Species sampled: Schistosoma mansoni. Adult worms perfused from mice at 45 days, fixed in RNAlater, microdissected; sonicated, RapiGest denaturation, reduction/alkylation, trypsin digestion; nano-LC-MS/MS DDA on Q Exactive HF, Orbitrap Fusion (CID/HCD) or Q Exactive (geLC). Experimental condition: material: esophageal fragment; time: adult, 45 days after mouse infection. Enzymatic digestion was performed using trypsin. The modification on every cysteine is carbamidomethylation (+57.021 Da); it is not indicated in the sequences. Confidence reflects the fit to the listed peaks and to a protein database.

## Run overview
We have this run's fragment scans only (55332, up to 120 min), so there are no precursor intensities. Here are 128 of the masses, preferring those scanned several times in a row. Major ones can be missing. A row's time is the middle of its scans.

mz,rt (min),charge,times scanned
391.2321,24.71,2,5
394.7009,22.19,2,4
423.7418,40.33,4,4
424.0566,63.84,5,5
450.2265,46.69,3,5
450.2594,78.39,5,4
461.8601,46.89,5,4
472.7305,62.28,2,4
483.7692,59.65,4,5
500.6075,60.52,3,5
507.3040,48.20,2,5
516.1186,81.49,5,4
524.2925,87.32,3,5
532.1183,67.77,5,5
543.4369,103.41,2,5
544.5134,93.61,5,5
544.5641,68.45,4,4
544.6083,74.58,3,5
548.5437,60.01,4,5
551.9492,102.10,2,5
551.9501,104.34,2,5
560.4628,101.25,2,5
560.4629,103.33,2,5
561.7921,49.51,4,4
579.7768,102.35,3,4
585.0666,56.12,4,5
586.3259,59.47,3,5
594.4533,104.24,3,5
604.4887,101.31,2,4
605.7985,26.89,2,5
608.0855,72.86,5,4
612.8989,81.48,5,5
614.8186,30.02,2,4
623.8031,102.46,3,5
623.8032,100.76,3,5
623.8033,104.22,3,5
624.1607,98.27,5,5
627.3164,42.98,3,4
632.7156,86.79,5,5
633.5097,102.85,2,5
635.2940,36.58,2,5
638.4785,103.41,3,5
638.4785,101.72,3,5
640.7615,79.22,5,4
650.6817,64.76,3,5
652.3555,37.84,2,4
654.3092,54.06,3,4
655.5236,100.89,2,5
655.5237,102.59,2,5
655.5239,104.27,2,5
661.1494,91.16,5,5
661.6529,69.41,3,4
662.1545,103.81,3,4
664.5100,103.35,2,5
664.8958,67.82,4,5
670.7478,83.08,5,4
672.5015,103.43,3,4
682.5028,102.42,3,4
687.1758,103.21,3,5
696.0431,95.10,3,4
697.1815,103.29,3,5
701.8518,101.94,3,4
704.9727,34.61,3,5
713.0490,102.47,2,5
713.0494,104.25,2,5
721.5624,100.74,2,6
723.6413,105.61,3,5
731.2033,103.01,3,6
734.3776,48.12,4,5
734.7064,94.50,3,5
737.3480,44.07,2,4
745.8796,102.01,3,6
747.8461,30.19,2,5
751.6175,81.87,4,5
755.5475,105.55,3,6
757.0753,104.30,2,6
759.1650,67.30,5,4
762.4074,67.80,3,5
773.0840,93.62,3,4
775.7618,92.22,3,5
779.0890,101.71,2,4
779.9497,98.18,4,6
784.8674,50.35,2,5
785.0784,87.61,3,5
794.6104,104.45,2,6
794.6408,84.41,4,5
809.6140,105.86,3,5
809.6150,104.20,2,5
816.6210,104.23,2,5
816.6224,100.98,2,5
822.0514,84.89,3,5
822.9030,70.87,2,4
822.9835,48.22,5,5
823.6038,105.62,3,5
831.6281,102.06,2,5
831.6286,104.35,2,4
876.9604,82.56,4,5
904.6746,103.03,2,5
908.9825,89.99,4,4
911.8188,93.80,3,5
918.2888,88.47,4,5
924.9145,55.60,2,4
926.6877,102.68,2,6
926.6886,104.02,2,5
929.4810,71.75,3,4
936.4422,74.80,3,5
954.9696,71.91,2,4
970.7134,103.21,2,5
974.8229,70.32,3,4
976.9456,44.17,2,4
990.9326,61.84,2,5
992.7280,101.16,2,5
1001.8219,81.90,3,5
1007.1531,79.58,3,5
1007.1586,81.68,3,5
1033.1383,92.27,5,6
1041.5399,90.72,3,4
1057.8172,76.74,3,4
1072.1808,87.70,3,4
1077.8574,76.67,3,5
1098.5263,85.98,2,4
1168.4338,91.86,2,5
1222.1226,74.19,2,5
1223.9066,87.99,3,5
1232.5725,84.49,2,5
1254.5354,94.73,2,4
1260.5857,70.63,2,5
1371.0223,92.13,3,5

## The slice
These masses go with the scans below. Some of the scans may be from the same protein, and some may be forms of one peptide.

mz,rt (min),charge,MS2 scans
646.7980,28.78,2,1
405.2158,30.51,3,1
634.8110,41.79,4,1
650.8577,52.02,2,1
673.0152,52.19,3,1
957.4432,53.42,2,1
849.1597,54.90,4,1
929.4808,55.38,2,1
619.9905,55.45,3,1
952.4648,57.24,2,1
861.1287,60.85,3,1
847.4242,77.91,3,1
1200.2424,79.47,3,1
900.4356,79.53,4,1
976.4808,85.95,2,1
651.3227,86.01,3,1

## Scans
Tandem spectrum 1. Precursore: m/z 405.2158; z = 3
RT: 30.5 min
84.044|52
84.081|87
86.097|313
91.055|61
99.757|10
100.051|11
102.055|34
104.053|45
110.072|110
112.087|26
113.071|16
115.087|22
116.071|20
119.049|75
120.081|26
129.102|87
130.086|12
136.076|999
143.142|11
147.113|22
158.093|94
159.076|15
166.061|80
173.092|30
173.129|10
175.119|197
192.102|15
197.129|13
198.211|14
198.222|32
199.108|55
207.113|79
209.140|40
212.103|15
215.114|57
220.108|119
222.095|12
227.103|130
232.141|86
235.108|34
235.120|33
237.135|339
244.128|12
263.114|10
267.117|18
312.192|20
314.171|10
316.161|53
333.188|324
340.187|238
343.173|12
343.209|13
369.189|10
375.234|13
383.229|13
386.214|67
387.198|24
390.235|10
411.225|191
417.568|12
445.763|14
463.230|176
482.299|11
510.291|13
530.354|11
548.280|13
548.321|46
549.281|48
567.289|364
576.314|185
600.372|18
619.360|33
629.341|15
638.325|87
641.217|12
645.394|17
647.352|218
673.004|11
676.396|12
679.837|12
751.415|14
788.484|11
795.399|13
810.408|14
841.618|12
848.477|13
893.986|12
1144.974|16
Leading candidate: VHPELAYATGR
Assignment confidence: 99%
Annotation:
| m/z | ion |
|---|---|
| 84.04 | Imm-E-H2O |
| 86.10 | Imm-L/I |
| 102.06 | Imm-E |
| 110.07 | Imm-H |
| 112.09 | Imm-R-NH3 |
| 136.08 | Imm-Y |
| 158.09 | y1-NH3 |
| 159.08 | int(TG) |
| 173.09 | int(AT) |
| 175.12 | y1 |
| 199.11 | int(PE-CO) |
| 207.11 | int(AY-CO) |
| 209.14 | a2 |
| 215.11 | y2-NH3 |
| 227.10 | int(PE) |
| 232.14 | y2 |
| 235.11 | int(AY) |
| 235.12 | int(HP) |
| 237.14 | b2 |
| 314.17 | int(ELA) |
| 316.16 | y3-NH3 |
| 333.19 | y3 |
| 340.19 | int(PEL) |
| 386.21 | y4-H2O |
| 387.20 | y4-NH3 |
| 411.23 | int(PELA) |
| 463.23 | b4 |
| 548.32 | a5 |
| 549.28 | y5-H2O |
| 567.29 | y5 |
| 576.31 | b5 |
| 619.36 | a6 |
| 629.34 | b6-H2O |
| 638.33 | y6 |
| 647.35 | b6 |
| 751.42 | y7 |
| 810.41 | b7 |

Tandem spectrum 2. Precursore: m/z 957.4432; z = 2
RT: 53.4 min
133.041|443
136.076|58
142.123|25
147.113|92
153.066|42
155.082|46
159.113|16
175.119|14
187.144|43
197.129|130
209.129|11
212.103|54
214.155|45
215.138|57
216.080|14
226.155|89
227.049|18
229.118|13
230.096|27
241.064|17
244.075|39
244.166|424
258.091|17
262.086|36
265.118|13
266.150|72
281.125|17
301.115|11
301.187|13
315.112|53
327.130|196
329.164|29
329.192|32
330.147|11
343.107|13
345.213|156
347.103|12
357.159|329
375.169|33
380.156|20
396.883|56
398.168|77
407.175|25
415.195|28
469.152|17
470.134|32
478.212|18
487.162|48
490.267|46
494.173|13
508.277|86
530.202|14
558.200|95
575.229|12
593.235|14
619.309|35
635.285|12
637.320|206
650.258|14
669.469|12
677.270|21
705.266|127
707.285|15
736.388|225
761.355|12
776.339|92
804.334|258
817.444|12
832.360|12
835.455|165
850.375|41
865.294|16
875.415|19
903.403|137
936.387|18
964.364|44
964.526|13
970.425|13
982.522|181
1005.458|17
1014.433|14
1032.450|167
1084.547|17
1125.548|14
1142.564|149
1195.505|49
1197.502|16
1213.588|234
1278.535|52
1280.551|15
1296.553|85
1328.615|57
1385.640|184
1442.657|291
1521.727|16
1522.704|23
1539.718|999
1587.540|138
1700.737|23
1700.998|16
Leading candidate: ITCPGGDACFVVEYTPK
Assignment confidence: 99%
Annotation:
| m/z | ion |
|---|---|
| 136.08 | Imm-Y |
| 147.11 | y1 |
| 155.08 | int(PG) |
| 187.14 | a2 |
| 197.13 | b2-H2O |
| 212.10 | int(PGG) |
| 215.14 | b2 |
| 226.16 | y2-H2O |
| 229.12 | int(VE) |
| 230.10 | int(CP-CO) |
| 244.08 | int(TC-H2O) |
| 244.17 | y2 |
| 258.09 | int(CP) |
| 262.09 | int(TC) |
| 265.12 | int(YT) |
| 301.12 | int(GGDA) |
| 315.11 | int(CPG) |
| 327.13 | int(PGGD) |
| 345.21 | y3 |
| 347.10 | int(DAC) |
| 357.16 | b3-H2O |
| 375.17 | b3 |
| 398.17 | int(PGGDA) |
| 407.18 | int(CFV) |
| 478.21 | int(ACFV) |
| 490.27 | y4-H2O |
| 494.17 | int(DACF) |
| 508.28 | y4 |
| 558.20 | int(PGGDAC) |
| 619.31 | y5-H2O |
| 637.32 | y5 |
| 736.39 | y6 |
| 761.36 | y14-H2O(2+) |
| 817.44 | y7-H2O |
| 835.46 | y7 |
| 850.38 | y15(2+) |
| 982.52 | y8 |
| 1142.56 | y9 |
| 1213.59 | y10 |
| 1328.62 | y11 |
| 1385.64 | y12 |
| 1442.66 | y13 |
| 1522.70 | y14-NH3 |
| 1539.72 | y14 |

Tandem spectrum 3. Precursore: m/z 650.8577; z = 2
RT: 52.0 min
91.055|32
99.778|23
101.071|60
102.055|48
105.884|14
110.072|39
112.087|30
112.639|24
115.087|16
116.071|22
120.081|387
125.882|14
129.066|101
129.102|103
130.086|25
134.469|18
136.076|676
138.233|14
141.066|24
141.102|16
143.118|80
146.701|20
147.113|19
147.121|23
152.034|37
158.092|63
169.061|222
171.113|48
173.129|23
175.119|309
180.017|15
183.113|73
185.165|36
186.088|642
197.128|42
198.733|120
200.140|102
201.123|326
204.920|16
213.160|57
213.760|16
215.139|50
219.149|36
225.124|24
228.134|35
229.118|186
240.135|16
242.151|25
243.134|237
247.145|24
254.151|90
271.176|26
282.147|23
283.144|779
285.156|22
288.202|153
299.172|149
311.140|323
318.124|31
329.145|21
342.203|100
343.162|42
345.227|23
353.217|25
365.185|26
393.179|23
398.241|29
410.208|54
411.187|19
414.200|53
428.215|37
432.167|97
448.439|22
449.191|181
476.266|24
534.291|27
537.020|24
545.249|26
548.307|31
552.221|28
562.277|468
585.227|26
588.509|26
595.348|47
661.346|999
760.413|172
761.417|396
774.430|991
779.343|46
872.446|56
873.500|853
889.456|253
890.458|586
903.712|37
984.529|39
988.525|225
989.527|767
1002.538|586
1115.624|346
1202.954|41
Leading candidate: GQLEVLVINCR
Assignment confidence: 99%
Annotation:
| m/z | ion |
|---|---|
| 101.07 | Imm-Q |
| 102.06 | Imm-E |
| 112.09 | Imm-R-NH3 |
| 158.09 | a2 |
| 169.06 | b2-NH3 |
| 175.12 | y1 |
| 185.17 | int(VL-CO) |
| 186.09 | b2 |
| 200.14 | int(IN-CO) |
| 201.12 | int(EV-CO) |
| 213.16 | int(VL) |
| 215.14 | int(LE-CO) |
| 225.12 | int(LE-H2O) |
| 228.13 | int(IN) |
| 229.12 | int(EV) |
| 242.15 | int(QL) |
| 243.13 | int(LE) |
| 271.18 | a3 |
| 282.15 | b3-NH3 |
| 299.17 | b3 |
| 318.12 | y2-NH3 |
| 342.20 | int(LEV) |
| 410.21 | b4-H2O |
| 411.19 | b4-NH3 |
| 428.22 | b4 |
| 432.17 | y3-NH3 |
| 449.19 | y3 |
| 545.25 | y4-NH3 |
| 562.28 | y4 |
| 661.35 | y5 |
| 774.43 | y6 |
| 873.50 | y7 |
| 984.53 | y8-H2O |
| 1002.54 | y8 |
| 1115.62 | y9 |

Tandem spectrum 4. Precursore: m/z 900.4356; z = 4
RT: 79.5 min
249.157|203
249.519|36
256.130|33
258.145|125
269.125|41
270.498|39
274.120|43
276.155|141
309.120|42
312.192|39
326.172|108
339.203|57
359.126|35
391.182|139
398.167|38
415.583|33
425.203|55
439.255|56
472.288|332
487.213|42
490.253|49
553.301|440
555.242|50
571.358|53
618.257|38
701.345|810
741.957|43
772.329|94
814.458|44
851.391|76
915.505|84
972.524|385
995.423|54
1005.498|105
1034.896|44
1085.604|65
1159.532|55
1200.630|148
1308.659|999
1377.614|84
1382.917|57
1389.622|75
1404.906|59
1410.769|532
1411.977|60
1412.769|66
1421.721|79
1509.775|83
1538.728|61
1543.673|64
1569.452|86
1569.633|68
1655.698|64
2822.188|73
Leading candidate: NATEAMTAADDWLSIPQLIRPEEMVDPNVDEK
Assignment confidence: 60%
Annotation:
| m/z | ion |
|---|---|
| 258.15 | y2-H2O |
| 269.13 | b3-H2O |
| 276.16 | y2 |
| 339.20 | int(IPQ) |
| 391.18 | y3 |
| 398.17 | b4-H2O |
| 487.21 | b5 |
| 490.25 | y4 |
| 555.24 | int(PNVDE) |
| 618.26 | b6 |
| 701.35 | y6 |
| 772.33 | b8-H2O |

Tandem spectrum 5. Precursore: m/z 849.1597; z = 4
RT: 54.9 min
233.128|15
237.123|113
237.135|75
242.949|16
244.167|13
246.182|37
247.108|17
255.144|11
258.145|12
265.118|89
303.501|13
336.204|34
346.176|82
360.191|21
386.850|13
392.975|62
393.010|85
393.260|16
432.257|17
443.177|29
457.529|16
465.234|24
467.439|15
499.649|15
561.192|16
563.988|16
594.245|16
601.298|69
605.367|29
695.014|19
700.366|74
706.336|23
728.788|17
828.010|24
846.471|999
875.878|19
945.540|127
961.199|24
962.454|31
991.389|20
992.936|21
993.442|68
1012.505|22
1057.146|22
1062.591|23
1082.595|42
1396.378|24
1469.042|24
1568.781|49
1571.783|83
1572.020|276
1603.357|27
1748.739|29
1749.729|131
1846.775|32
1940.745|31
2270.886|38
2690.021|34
Leading candidate: VTYTPETDGPCRIEVTYDDVHVPGSPYVVK
Assignment confidence: 60%
Annotation:
| m/z | ion |
|---|---|
| 237.12 | int(TY-CO) |
| 237.14 | int(VH) |
| 246.18 | y2 |
| 247.11 | int(TY-H2O) |
| 265.12 | int(TY) |
| 336.20 | int(VHV) |
| 346.18 | b3-H2O |
| 360.19 | int(PYV) |
| 443.18 | int(PETD) |
| 465.23 | b4 |
| 601.30 | int(PGSPYV) |
| 605.37 | y5 |
| 846.47 | y8 |
| 945.54 | y9 |
| 1082.60 | y10 |

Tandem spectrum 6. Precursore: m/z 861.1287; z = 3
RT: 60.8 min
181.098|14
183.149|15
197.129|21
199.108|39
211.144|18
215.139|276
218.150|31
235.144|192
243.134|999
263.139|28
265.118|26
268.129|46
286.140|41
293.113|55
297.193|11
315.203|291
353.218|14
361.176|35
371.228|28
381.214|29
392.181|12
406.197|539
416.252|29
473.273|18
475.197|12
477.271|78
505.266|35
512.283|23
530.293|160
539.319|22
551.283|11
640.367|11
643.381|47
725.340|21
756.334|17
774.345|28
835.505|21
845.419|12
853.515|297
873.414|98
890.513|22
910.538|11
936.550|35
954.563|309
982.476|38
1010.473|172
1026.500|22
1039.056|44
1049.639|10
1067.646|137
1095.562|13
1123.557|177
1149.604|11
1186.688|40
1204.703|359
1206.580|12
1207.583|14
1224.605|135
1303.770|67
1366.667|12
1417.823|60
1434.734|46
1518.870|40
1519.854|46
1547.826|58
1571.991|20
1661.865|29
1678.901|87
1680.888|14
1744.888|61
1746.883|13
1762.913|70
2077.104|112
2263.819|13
Leading candidate: IEYVPTSLCTNVHITPLIGGTPAK
Assignment confidence: 99%
Annotation:
| m/z | ion |
|---|---|
| 181.10 | int(PT-H2O) |
| 183.15 | int(PL-CO) |
| 197.13 | int(VP) |
| 199.11 | int(PT) |
| 211.14 | int(PL) |
| 215.14 | a2 |
| 218.15 | y2 |
| 235.14 | int(YV-CO) |
| 243.13 | b2 |
| 263.14 | int(YV) |
| 265.12 | int(EY-CO) |
| 268.13 | int(PTS-H2O) |
| 286.14 | int(PTS) |
| 293.11 | int(EY) |
| 297.19 | y3-H2O |
| 315.20 | y3 |
| 392.18 | int(EYV) |
| 406.20 | b3 |
| 416.25 | y4 |
| 473.27 | y5 |
| 475.20 | int(CTNV) |
| 477.27 | a4 |
| 505.27 | b4 |
| 512.28 | y6-H2O |
| 530.29 | y6 |
| 539.32 | int(PLIGGT) |
| 643.38 | y7 |
| 835.51 | y9-H2O |
| 853.52 | y9 |
| 936.55 | y10-H2O |
| 954.56 | y10 |
| 1039.06 | y20(2+) |
| 1049.64 | y11-H2O |
| 1067.65 | y11 |
| 1186.69 | y12-H2O |
| 1204.70 | y12 |
| 1303.77 | y13 |
| 1417.82 | y14 |
| 1518.87 | y15 |
| 1661.87 | y16-NH3 |
| 1678.90 | y16 |
| 2077.10 | y20 |

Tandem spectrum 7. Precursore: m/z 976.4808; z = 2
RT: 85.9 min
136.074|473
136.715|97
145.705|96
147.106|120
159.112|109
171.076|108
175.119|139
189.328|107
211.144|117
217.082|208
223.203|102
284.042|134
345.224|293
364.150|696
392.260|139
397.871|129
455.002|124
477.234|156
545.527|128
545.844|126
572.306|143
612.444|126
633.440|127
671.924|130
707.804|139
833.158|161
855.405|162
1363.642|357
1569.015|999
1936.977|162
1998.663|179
Leading candidate: TDFLIEDLETDLSDGLR
Assignment confidence: 90%
Annotation:
| m/z | ion |
|---|---|
| 175.12 | y1 |
| 217.08 | b2 |
| 345.22 | y3 |
| 364.15 | b3 |
| 477.23 | b4 |
| 572.31 | b5-H2O |

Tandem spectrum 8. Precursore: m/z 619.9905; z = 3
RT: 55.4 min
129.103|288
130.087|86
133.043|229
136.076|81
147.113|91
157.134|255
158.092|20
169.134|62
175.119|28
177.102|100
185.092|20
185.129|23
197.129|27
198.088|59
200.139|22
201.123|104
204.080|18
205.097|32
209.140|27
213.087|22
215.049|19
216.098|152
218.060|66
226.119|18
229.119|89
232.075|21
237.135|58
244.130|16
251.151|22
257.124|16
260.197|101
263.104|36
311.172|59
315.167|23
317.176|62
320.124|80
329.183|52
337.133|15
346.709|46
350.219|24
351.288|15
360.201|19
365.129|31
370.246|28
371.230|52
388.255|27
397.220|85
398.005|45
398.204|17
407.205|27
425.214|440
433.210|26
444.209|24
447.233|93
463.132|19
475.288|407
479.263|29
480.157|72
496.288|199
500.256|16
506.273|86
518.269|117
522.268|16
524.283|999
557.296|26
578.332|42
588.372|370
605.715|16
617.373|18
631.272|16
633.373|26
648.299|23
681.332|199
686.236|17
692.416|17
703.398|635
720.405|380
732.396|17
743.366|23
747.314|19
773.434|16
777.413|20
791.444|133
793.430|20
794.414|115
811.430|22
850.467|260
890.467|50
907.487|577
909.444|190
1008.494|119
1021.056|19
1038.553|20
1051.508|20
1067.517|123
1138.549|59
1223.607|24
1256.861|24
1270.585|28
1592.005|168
Leading candidate: SSIHVPVACGFDISQIK
Assignment confidence: 99%
Annotation:
| m/z | ion |
|---|---|
| 129.10 | y1-H2O |
| 130.09 | y1-NH3 |
| 133.04 | Imm-C(cam) |
| 147.11 | y1 |
| 169.13 | int(VP-CO) |
| 177.10 | int(GF-CO) |
| 197.13 | int(VP) |
| 198.09 | int(SQ-H2O) |
| 201.12 | int(SI) |
| 204.08 | int(AC-CO) |
| 205.10 | int(GF) |
| 209.14 | int(HV-CO) |
| 216.10 | int(SQ) |
| 218.06 | int(CG) |
| 229.12 | int(DI) |
| 232.08 | int(AC) |
| 237.14 | int(HV) |
| 251.15 | int(IH) |
| 260.20 | y2 |
| 263.10 | int(FD) |
| 311.17 | b6(2+) |
| 320.12 | int(GFD) |
| 329.18 | int(ISQ) |
| 350.22 | int(IHV) |
| 365.13 | int(CGF) |
| 370.25 | y3-H2O |
| 371.23 | y3-NH3 |
| 388.26 | y3 |
| 397.22 | a4 |
| 407.21 | b4-H2O |
| 425.21 | b4 |
| 433.21 | int(GFDI) |
| 444.21 | int(DISQ) |
| 475.29 | y4 |
| 480.16 | int(CGFD) |
| 496.29 | a5 |
| 506.27 | b5-H2O |
| 524.28 | b5 |
| 588.37 | y5 |
| 703.40 | y6 |
| 720.41 | b7 |
| 773.43 | b8-H2O |
| 791.44 | b8 |
| 850.47 | y7 |
| 890.47 | y8-NH3 |
| 907.49 | y8 |
| 1008.49 | b10 |
| 1067.52 | y9 |
| 1138.55 | y10 |
| 1270.59 | b12 |
Likely interfering peptide: AIPDKGVNSIINHELAEADAKDLYASGAGR [z=5] - y1 175.12, b2 185.13, y4 360.20, y5 447.23, y6 518.27, y7 681.33, y8 794.41, y9 909.44, y12 1223.61

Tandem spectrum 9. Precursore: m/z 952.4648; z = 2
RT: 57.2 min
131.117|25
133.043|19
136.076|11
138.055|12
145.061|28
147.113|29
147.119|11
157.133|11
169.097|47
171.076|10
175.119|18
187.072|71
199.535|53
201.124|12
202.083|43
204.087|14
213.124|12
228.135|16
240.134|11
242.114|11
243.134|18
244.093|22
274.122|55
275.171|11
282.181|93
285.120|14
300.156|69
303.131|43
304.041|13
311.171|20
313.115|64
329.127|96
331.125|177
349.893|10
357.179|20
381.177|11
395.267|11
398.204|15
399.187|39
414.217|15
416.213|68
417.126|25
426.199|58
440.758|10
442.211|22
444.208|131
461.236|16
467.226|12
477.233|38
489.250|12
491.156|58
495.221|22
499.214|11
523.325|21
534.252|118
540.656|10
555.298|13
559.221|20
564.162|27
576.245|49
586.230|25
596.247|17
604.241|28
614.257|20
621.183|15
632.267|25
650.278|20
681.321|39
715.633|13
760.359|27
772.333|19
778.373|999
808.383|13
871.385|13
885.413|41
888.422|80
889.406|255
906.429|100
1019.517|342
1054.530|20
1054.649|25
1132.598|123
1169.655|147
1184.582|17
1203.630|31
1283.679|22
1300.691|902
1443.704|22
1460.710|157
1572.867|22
Leading candidate: SGGELCPAIIQPFGGGSEK
Assignment confidence: 99%
Annotation:
| m/z | ion |
|---|---|
| 133.04 | Imm-C(cam) |
| 145.06 | b2 |
| 147.11 | y1 |
| 169.10 | int(PA) |
| 187.07 | int(GE) |
| 202.08 | b3 |
| 243.13 | int(EL) |
| 244.09 | int(GGE) |
| 274.12 | int(LC) |
| 282.18 | int(PAI) |
| 300.16 | int(GEL) |
| 303.13 | a4 |
| 313.12 | b4-H2O |
| 329.13 | int(CPA) |
| 331.13 | b4 |
| 357.18 | int(GGEL) |
| 395.27 | int(PAII) |
| 416.21 | a5 |
| 426.20 | b5-H2O |
| 442.21 | int(LCPA) |
| 444.21 | b5 |
| 477.23 | y5 |
| 523.33 | int(PAIIQ) |
| 534.25 | y6 |
| 576.25 | a6 |
| 586.23 | b6-H2O |
| 604.24 | b6 |
| 681.32 | y7 |
| 760.36 | y8-H2O |
| 772.33 | b8 |
| 778.37 | y8 |
| 885.41 | b9 |
| 888.42 | y9-H2O |
| 889.41 | y9-NH3 |
| 906.43 | y9 |
| 1019.52 | y10 |
| 1132.60 | y11 |
| 1203.63 | y12 |
| 1300.69 | y13 |
| 1443.70 | y14-NH3 |
| 1460.71 | y14 |

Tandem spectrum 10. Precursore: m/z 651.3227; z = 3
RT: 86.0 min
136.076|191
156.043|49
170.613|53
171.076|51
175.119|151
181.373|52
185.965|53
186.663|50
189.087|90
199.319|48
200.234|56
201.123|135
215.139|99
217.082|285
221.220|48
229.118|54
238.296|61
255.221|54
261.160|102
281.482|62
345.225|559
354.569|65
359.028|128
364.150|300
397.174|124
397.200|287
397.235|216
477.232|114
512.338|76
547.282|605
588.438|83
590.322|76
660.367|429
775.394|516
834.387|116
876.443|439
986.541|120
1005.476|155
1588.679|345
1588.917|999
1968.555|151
The same neutral mass as scan 7, in a different charge state and at about the same time. The peaks in common include scan 7's b2, b3, b4, y1 and y3.
Leading candidate: TDFLIEDLETDLSDGLR
Assignment confidence: 99%
Annotation:
| m/z | ion |
|---|---|
| 175.12 | y1 |
| 189.09 | a2 |
| 201.12 | int(LS) |
| 217.08 | b2 |
| 229.12 | int(DL) |
| 261.16 | int(FL) |
| 345.23 | y3 |
| 364.15 | b3 |
| 477.23 | b4 |
| 547.28 | y5 |
| 590.32 | b5 |
| 660.37 | y6 |
| 775.39 | y7 |
| 834.39 | b7 |
| 876.44 | y8 |
| 1005.48 | y9 |

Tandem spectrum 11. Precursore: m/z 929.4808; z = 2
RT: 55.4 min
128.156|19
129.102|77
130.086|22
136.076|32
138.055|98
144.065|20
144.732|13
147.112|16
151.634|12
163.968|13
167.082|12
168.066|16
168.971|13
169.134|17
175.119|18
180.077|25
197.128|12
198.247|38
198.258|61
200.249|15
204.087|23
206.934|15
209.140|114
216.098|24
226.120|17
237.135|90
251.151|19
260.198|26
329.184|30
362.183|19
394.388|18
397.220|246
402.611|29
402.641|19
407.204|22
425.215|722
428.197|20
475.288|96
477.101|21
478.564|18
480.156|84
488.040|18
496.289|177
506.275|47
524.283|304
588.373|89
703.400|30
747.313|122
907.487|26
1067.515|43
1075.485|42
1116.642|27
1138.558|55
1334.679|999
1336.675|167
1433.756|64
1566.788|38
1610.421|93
Same neutral mass as scan 8, in a different charge state and at about the same time. Shared peaks include scan 8's y1, y2, y4, y5, y6, y8, y9 and y10.
Leading candidate: SSIHVPVACGFDISQIK
Assignment confidence: 99%
Annotation:
| m/z | ion |
|---|---|
| 129.10 | y1-H2O |
| 130.09 | y1-NH3 |
| 147.11 | y1 |
| 169.13 | int(VP-CO) |
| 197.13 | int(VP) |
| 209.14 | int(HV-CO) |
| 216.10 | int(SQ) |
| 237.14 | int(HV) |
| 251.15 | int(IH) |
| 260.20 | y2 |
| 329.18 | int(ISQ) |
| 397.22 | a4 |
| 407.20 | b4-H2O |
| 425.22 | b4 |
| 428.20 | int(PVAC) |
| 475.29 | y4 |
| 480.16 | int(CGFD) |
| 496.29 | a5 |
| 506.28 | b5-H2O |
| 524.28 | b5 |
| 588.37 | y5 |
| 703.40 | y6 |
| 907.49 | y8 |
| 1067.52 | y9 |
| 1138.56 | y10 |
| 1334.68 | y12 |
| 1433.76 | y13 |

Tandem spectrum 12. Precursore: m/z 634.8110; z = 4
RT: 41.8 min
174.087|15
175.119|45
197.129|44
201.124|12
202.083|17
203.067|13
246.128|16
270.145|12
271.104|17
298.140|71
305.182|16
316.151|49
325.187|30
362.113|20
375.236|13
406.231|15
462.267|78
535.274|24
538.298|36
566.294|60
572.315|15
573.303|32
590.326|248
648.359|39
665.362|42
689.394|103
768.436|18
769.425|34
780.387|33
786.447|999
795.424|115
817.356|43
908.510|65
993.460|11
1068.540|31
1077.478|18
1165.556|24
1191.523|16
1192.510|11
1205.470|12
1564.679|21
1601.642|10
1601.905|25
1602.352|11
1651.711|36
Leading candidate: DSLLHVDCHNTTGNSVPVQSSIR
Assignment confidence: 99%
Annotation:
| m/z | ion |
|---|---|
| 174.09 | int(NS-CO) |
| 175.12 | y1 |
| 197.13 | int(VP) |
| 201.12 | int(SL) |
| 202.08 | int(NS) |
| 203.07 | b2 |
| 298.14 | b3-H2O |
| 316.15 | b3 |
| 325.19 | int(PVQ) |
| 375.24 | y3 |
| 462.27 | y4 |
| 538.30 | a5 |
| 566.29 | b5 |
| 572.32 | y11(2+) |
| 573.30 | y5-NH3 |
| 590.33 | y5 |
| 665.36 | b6 |
| 689.39 | y6 |
| 768.44 | y7-H2O |
| 769.43 | y7-NH3 |
| 780.39 | b7 |
| 786.45 | y7 |
| 817.36 | b15-H2O(2+) |
| 1077.48 | b9 |
| 1191.52 | b10 |
| 1564.68 | b14 |
| 1651.71 | b15 |

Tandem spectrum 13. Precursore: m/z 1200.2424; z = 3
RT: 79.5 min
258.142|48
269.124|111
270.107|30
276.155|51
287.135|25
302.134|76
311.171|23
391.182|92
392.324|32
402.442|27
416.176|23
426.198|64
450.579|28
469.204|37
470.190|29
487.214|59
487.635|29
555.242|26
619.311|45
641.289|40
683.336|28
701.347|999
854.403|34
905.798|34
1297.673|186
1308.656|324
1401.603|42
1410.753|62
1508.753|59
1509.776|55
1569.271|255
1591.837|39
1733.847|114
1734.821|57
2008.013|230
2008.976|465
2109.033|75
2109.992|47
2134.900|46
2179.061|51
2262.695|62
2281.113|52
Leading candidate: NATEAMTAADDWLSIPQLIRPEEMVDPNVDEK
Assignment confidence: 90%
Annotation:
| m/z | ion |
|---|---|
| 258.14 | y2-H2O |
| 269.12 | b3-H2O |
| 270.11 | b3-NH3 |
| 276.16 | y2 |
| 287.14 | b3 |
| 302.13 | int(ATE) |
| 311.17 | int(PNV) |
| 391.18 | y3 |
| 416.18 | b4 |
| 426.20 | int(VDPN) |
| 469.20 | b5-H2O |
| 470.19 | b5-NH3 |
| 487.21 | b5 |
| 555.24 | int(PNVDE) |
| 683.34 | y6-H2O |
| 701.35 | y6 |
| 1401.60 | y12 |
| 1733.85 | y31-H2O(2+) |
| 2008.98 | y17 |

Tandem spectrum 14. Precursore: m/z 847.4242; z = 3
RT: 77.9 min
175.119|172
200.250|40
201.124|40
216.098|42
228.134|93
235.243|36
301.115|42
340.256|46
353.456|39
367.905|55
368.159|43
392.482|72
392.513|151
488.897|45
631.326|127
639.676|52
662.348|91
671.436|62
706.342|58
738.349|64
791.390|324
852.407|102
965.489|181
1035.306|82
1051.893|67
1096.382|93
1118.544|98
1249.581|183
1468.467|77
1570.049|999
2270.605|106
Leading candidate: NILHEMNIINVMNNVESTALDR
Assignment confidence: 90%
Annotation:
| m/z | ion |
|---|---|
| 175.12 | y1 |
| 228.13 | b2 |
| 662.35 | y6 |
| 791.39 | y7 |
| 852.41 | b7 |
| 965.49 | b8 |
| 1118.54 | y10 |
| 1249.58 | y11 |

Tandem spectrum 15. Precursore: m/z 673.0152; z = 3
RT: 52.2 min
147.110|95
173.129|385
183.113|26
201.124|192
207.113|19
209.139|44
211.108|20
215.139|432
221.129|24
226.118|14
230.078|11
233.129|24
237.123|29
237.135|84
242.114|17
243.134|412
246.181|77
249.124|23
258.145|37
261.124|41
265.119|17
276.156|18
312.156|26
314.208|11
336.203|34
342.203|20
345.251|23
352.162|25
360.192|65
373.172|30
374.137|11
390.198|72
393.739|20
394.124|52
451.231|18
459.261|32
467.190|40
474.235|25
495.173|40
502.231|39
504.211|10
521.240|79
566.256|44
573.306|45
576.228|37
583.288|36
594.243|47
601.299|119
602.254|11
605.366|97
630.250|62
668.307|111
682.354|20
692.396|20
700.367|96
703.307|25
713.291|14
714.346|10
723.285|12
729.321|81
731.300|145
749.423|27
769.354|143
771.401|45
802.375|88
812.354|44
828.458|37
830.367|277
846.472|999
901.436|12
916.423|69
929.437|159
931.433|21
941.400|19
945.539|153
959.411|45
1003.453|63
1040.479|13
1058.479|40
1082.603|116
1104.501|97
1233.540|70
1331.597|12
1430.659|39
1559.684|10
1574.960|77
Leading candidate: IEVTYDDVHVPGSPYVVK
Assignment confidence: 99%
Annotation:
| m/z | ion |
|---|---|
| 147.11 | y1 |
| 173.13 | y3(2+) |
| 209.14 | int(VH-CO) |
| 215.14 | a2 |
| 233.13 | int(PY-CO) |
| 237.12 | int(TY-CO) |
| 237.14 | int(VH) |
| 242.11 | int(PGS) |
| 243.13 | b2 |
| 246.18 | y2 |
| 261.12 | int(PY) |
| 265.12 | int(TY) |
| 314.21 | a3 |
| 336.20 | int(VHV) |
| 342.20 | b3 |
| 345.25 | y3 |
| 352.16 | int(DVH) |
| 360.19 | int(PYV) |
| 394.12 | int(YDD) |
| 451.23 | int(DVHV) |
| 459.26 | int(PYVV) |
| 467.19 | int(DDVH) |
| 495.17 | int(TYDD) |
| 502.23 | int(PGSPY) |
| 601.30 | int(PGSPYV) |
| 605.37 | y5 |
| 692.40 | y6 |
| 749.42 | y7 |
| 828.46 | y8-H2O |
| 846.47 | y8 |
| 945.54 | y9 |
| 1082.60 | y10 |
Likely interfering peptide: SLLNDNKETSFTFMNEK [z=3] - b2 201.12, y2 276.16, y3 390.20, y4 521.24, y5 668.31, y6 769.35, y7 916.42, y8 1003.45, y9 1104.50, y10 1233.54

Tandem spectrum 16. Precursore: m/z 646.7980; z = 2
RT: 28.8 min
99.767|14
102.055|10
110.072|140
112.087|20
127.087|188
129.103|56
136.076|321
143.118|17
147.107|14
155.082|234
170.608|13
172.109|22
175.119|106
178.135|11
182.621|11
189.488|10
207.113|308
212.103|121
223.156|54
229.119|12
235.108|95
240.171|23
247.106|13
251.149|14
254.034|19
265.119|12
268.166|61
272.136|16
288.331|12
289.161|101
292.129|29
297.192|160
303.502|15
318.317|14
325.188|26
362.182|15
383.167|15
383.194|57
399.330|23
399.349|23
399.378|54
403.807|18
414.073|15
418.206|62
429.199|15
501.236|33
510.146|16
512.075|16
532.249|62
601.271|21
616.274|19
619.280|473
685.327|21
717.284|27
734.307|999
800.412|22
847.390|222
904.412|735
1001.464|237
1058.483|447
Leading candidate: AYGPGLDSNENR
Assignment confidence: 99%
Annotation:
| m/z | ion |
|---|---|
| 102.06 | Imm-E |
| 112.09 | Imm-R-NH3 |
| 127.09 | int(GP-CO) |
| 136.08 | Imm-Y |
| 155.08 | int(GP) |
| 175.12 | y1 |
| 207.11 | a2 |
| 212.10 | int(GPG) |
| 229.12 | int(LD) |
| 235.11 | b2 |
| 268.17 | int(PGL) |
| 272.14 | y2-NH3 |
| 289.16 | y2 |
| 292.13 | b3 |
| 325.19 | int(GPGL) |
| 383.19 | int(PGLD) |
| 418.21 | y3 |
| 501.24 | y9(2+) |
| 532.25 | y4 |
| 601.27 | y5-H2O |
| 619.28 | y5 |
| 717.28 | y6-NH3 |
| 734.31 | y6 |
| 847.39 | y7 |
| 904.41 | y8 |
| 1001.46 | y9 |
| 1058.48 | y10 |

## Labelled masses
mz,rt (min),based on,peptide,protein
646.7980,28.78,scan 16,AYGPGLDSNENR,Filamin-related (A0A5K4F659)
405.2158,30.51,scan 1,VHPELAYATGR,Filamin-related (A0A5K4F659)
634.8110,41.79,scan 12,DSLLHVDCHNTTGNSVPVQSSIR,Filamin-related (A0A5K4F659)
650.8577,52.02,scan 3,GQLEVLVINCR,Filamin-related (A0A5K4F659)
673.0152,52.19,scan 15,IEVTYDDVHVPGSPYVVK,Filamin-related (A0A5K4F659)
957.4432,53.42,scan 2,ITCPGGDACFVVEYTPK,Filamin-related (A0A5K4F659)
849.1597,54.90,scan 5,VTYTPETDGPCRIEVTYDDVHVPGSPYVVK (uncertain),"Filamin-related (A0A5K4F659), if the peptide is right"
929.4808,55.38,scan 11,SSIHVPVACGFDISQIK,Filamin-related (A0A5K4F659)
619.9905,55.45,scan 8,SSIHVPVACGFDISQIK,Filamin-related (A0A5K4F659)
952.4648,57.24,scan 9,SGGELCPAIIQPFGGGSEK,Filamin-related (A0A5K4F659)
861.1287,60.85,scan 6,IEYVPTSLCTNVHITPLIGGTPAK,Filamin-related (A0A5K4F659)
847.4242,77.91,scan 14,NILHEMNIINVMNNVESTALDR,Filamin-related (A0A5K4F659)
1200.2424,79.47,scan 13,NATEAMTAADDWLSIPQLIRPEEMVDPNVDEK,Filamin-related (A0A5K4F659)
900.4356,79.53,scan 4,NATEAMTAADDWLSIPQLIRPEEMVDPNVDEK (uncertain),"Filamin-related (A0A5K4F659), if the peptide is right"
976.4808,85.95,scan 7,TDFLIEDLETDLSDGLR,Filamin-related (A0A5K4F659)
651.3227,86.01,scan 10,TDFLIEDLETDLSDGLR,Filamin-related (A0A5K4F659)

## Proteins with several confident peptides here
- Scans 1, 2, 3, 6, 7, 8, 9, 10, 11, 12, 13, 14, 15 and 16: 12 peptides of Filamin-related (A0A5K4F659). These scans cover residues 53-69, 222-253, 284-295, 312-322, 433-449, 478-488, 714-736, 848-888, 970-991, 1518-1536 and 1558-1575 of its 2723 residues. Scans 4 and 5 may belong here too.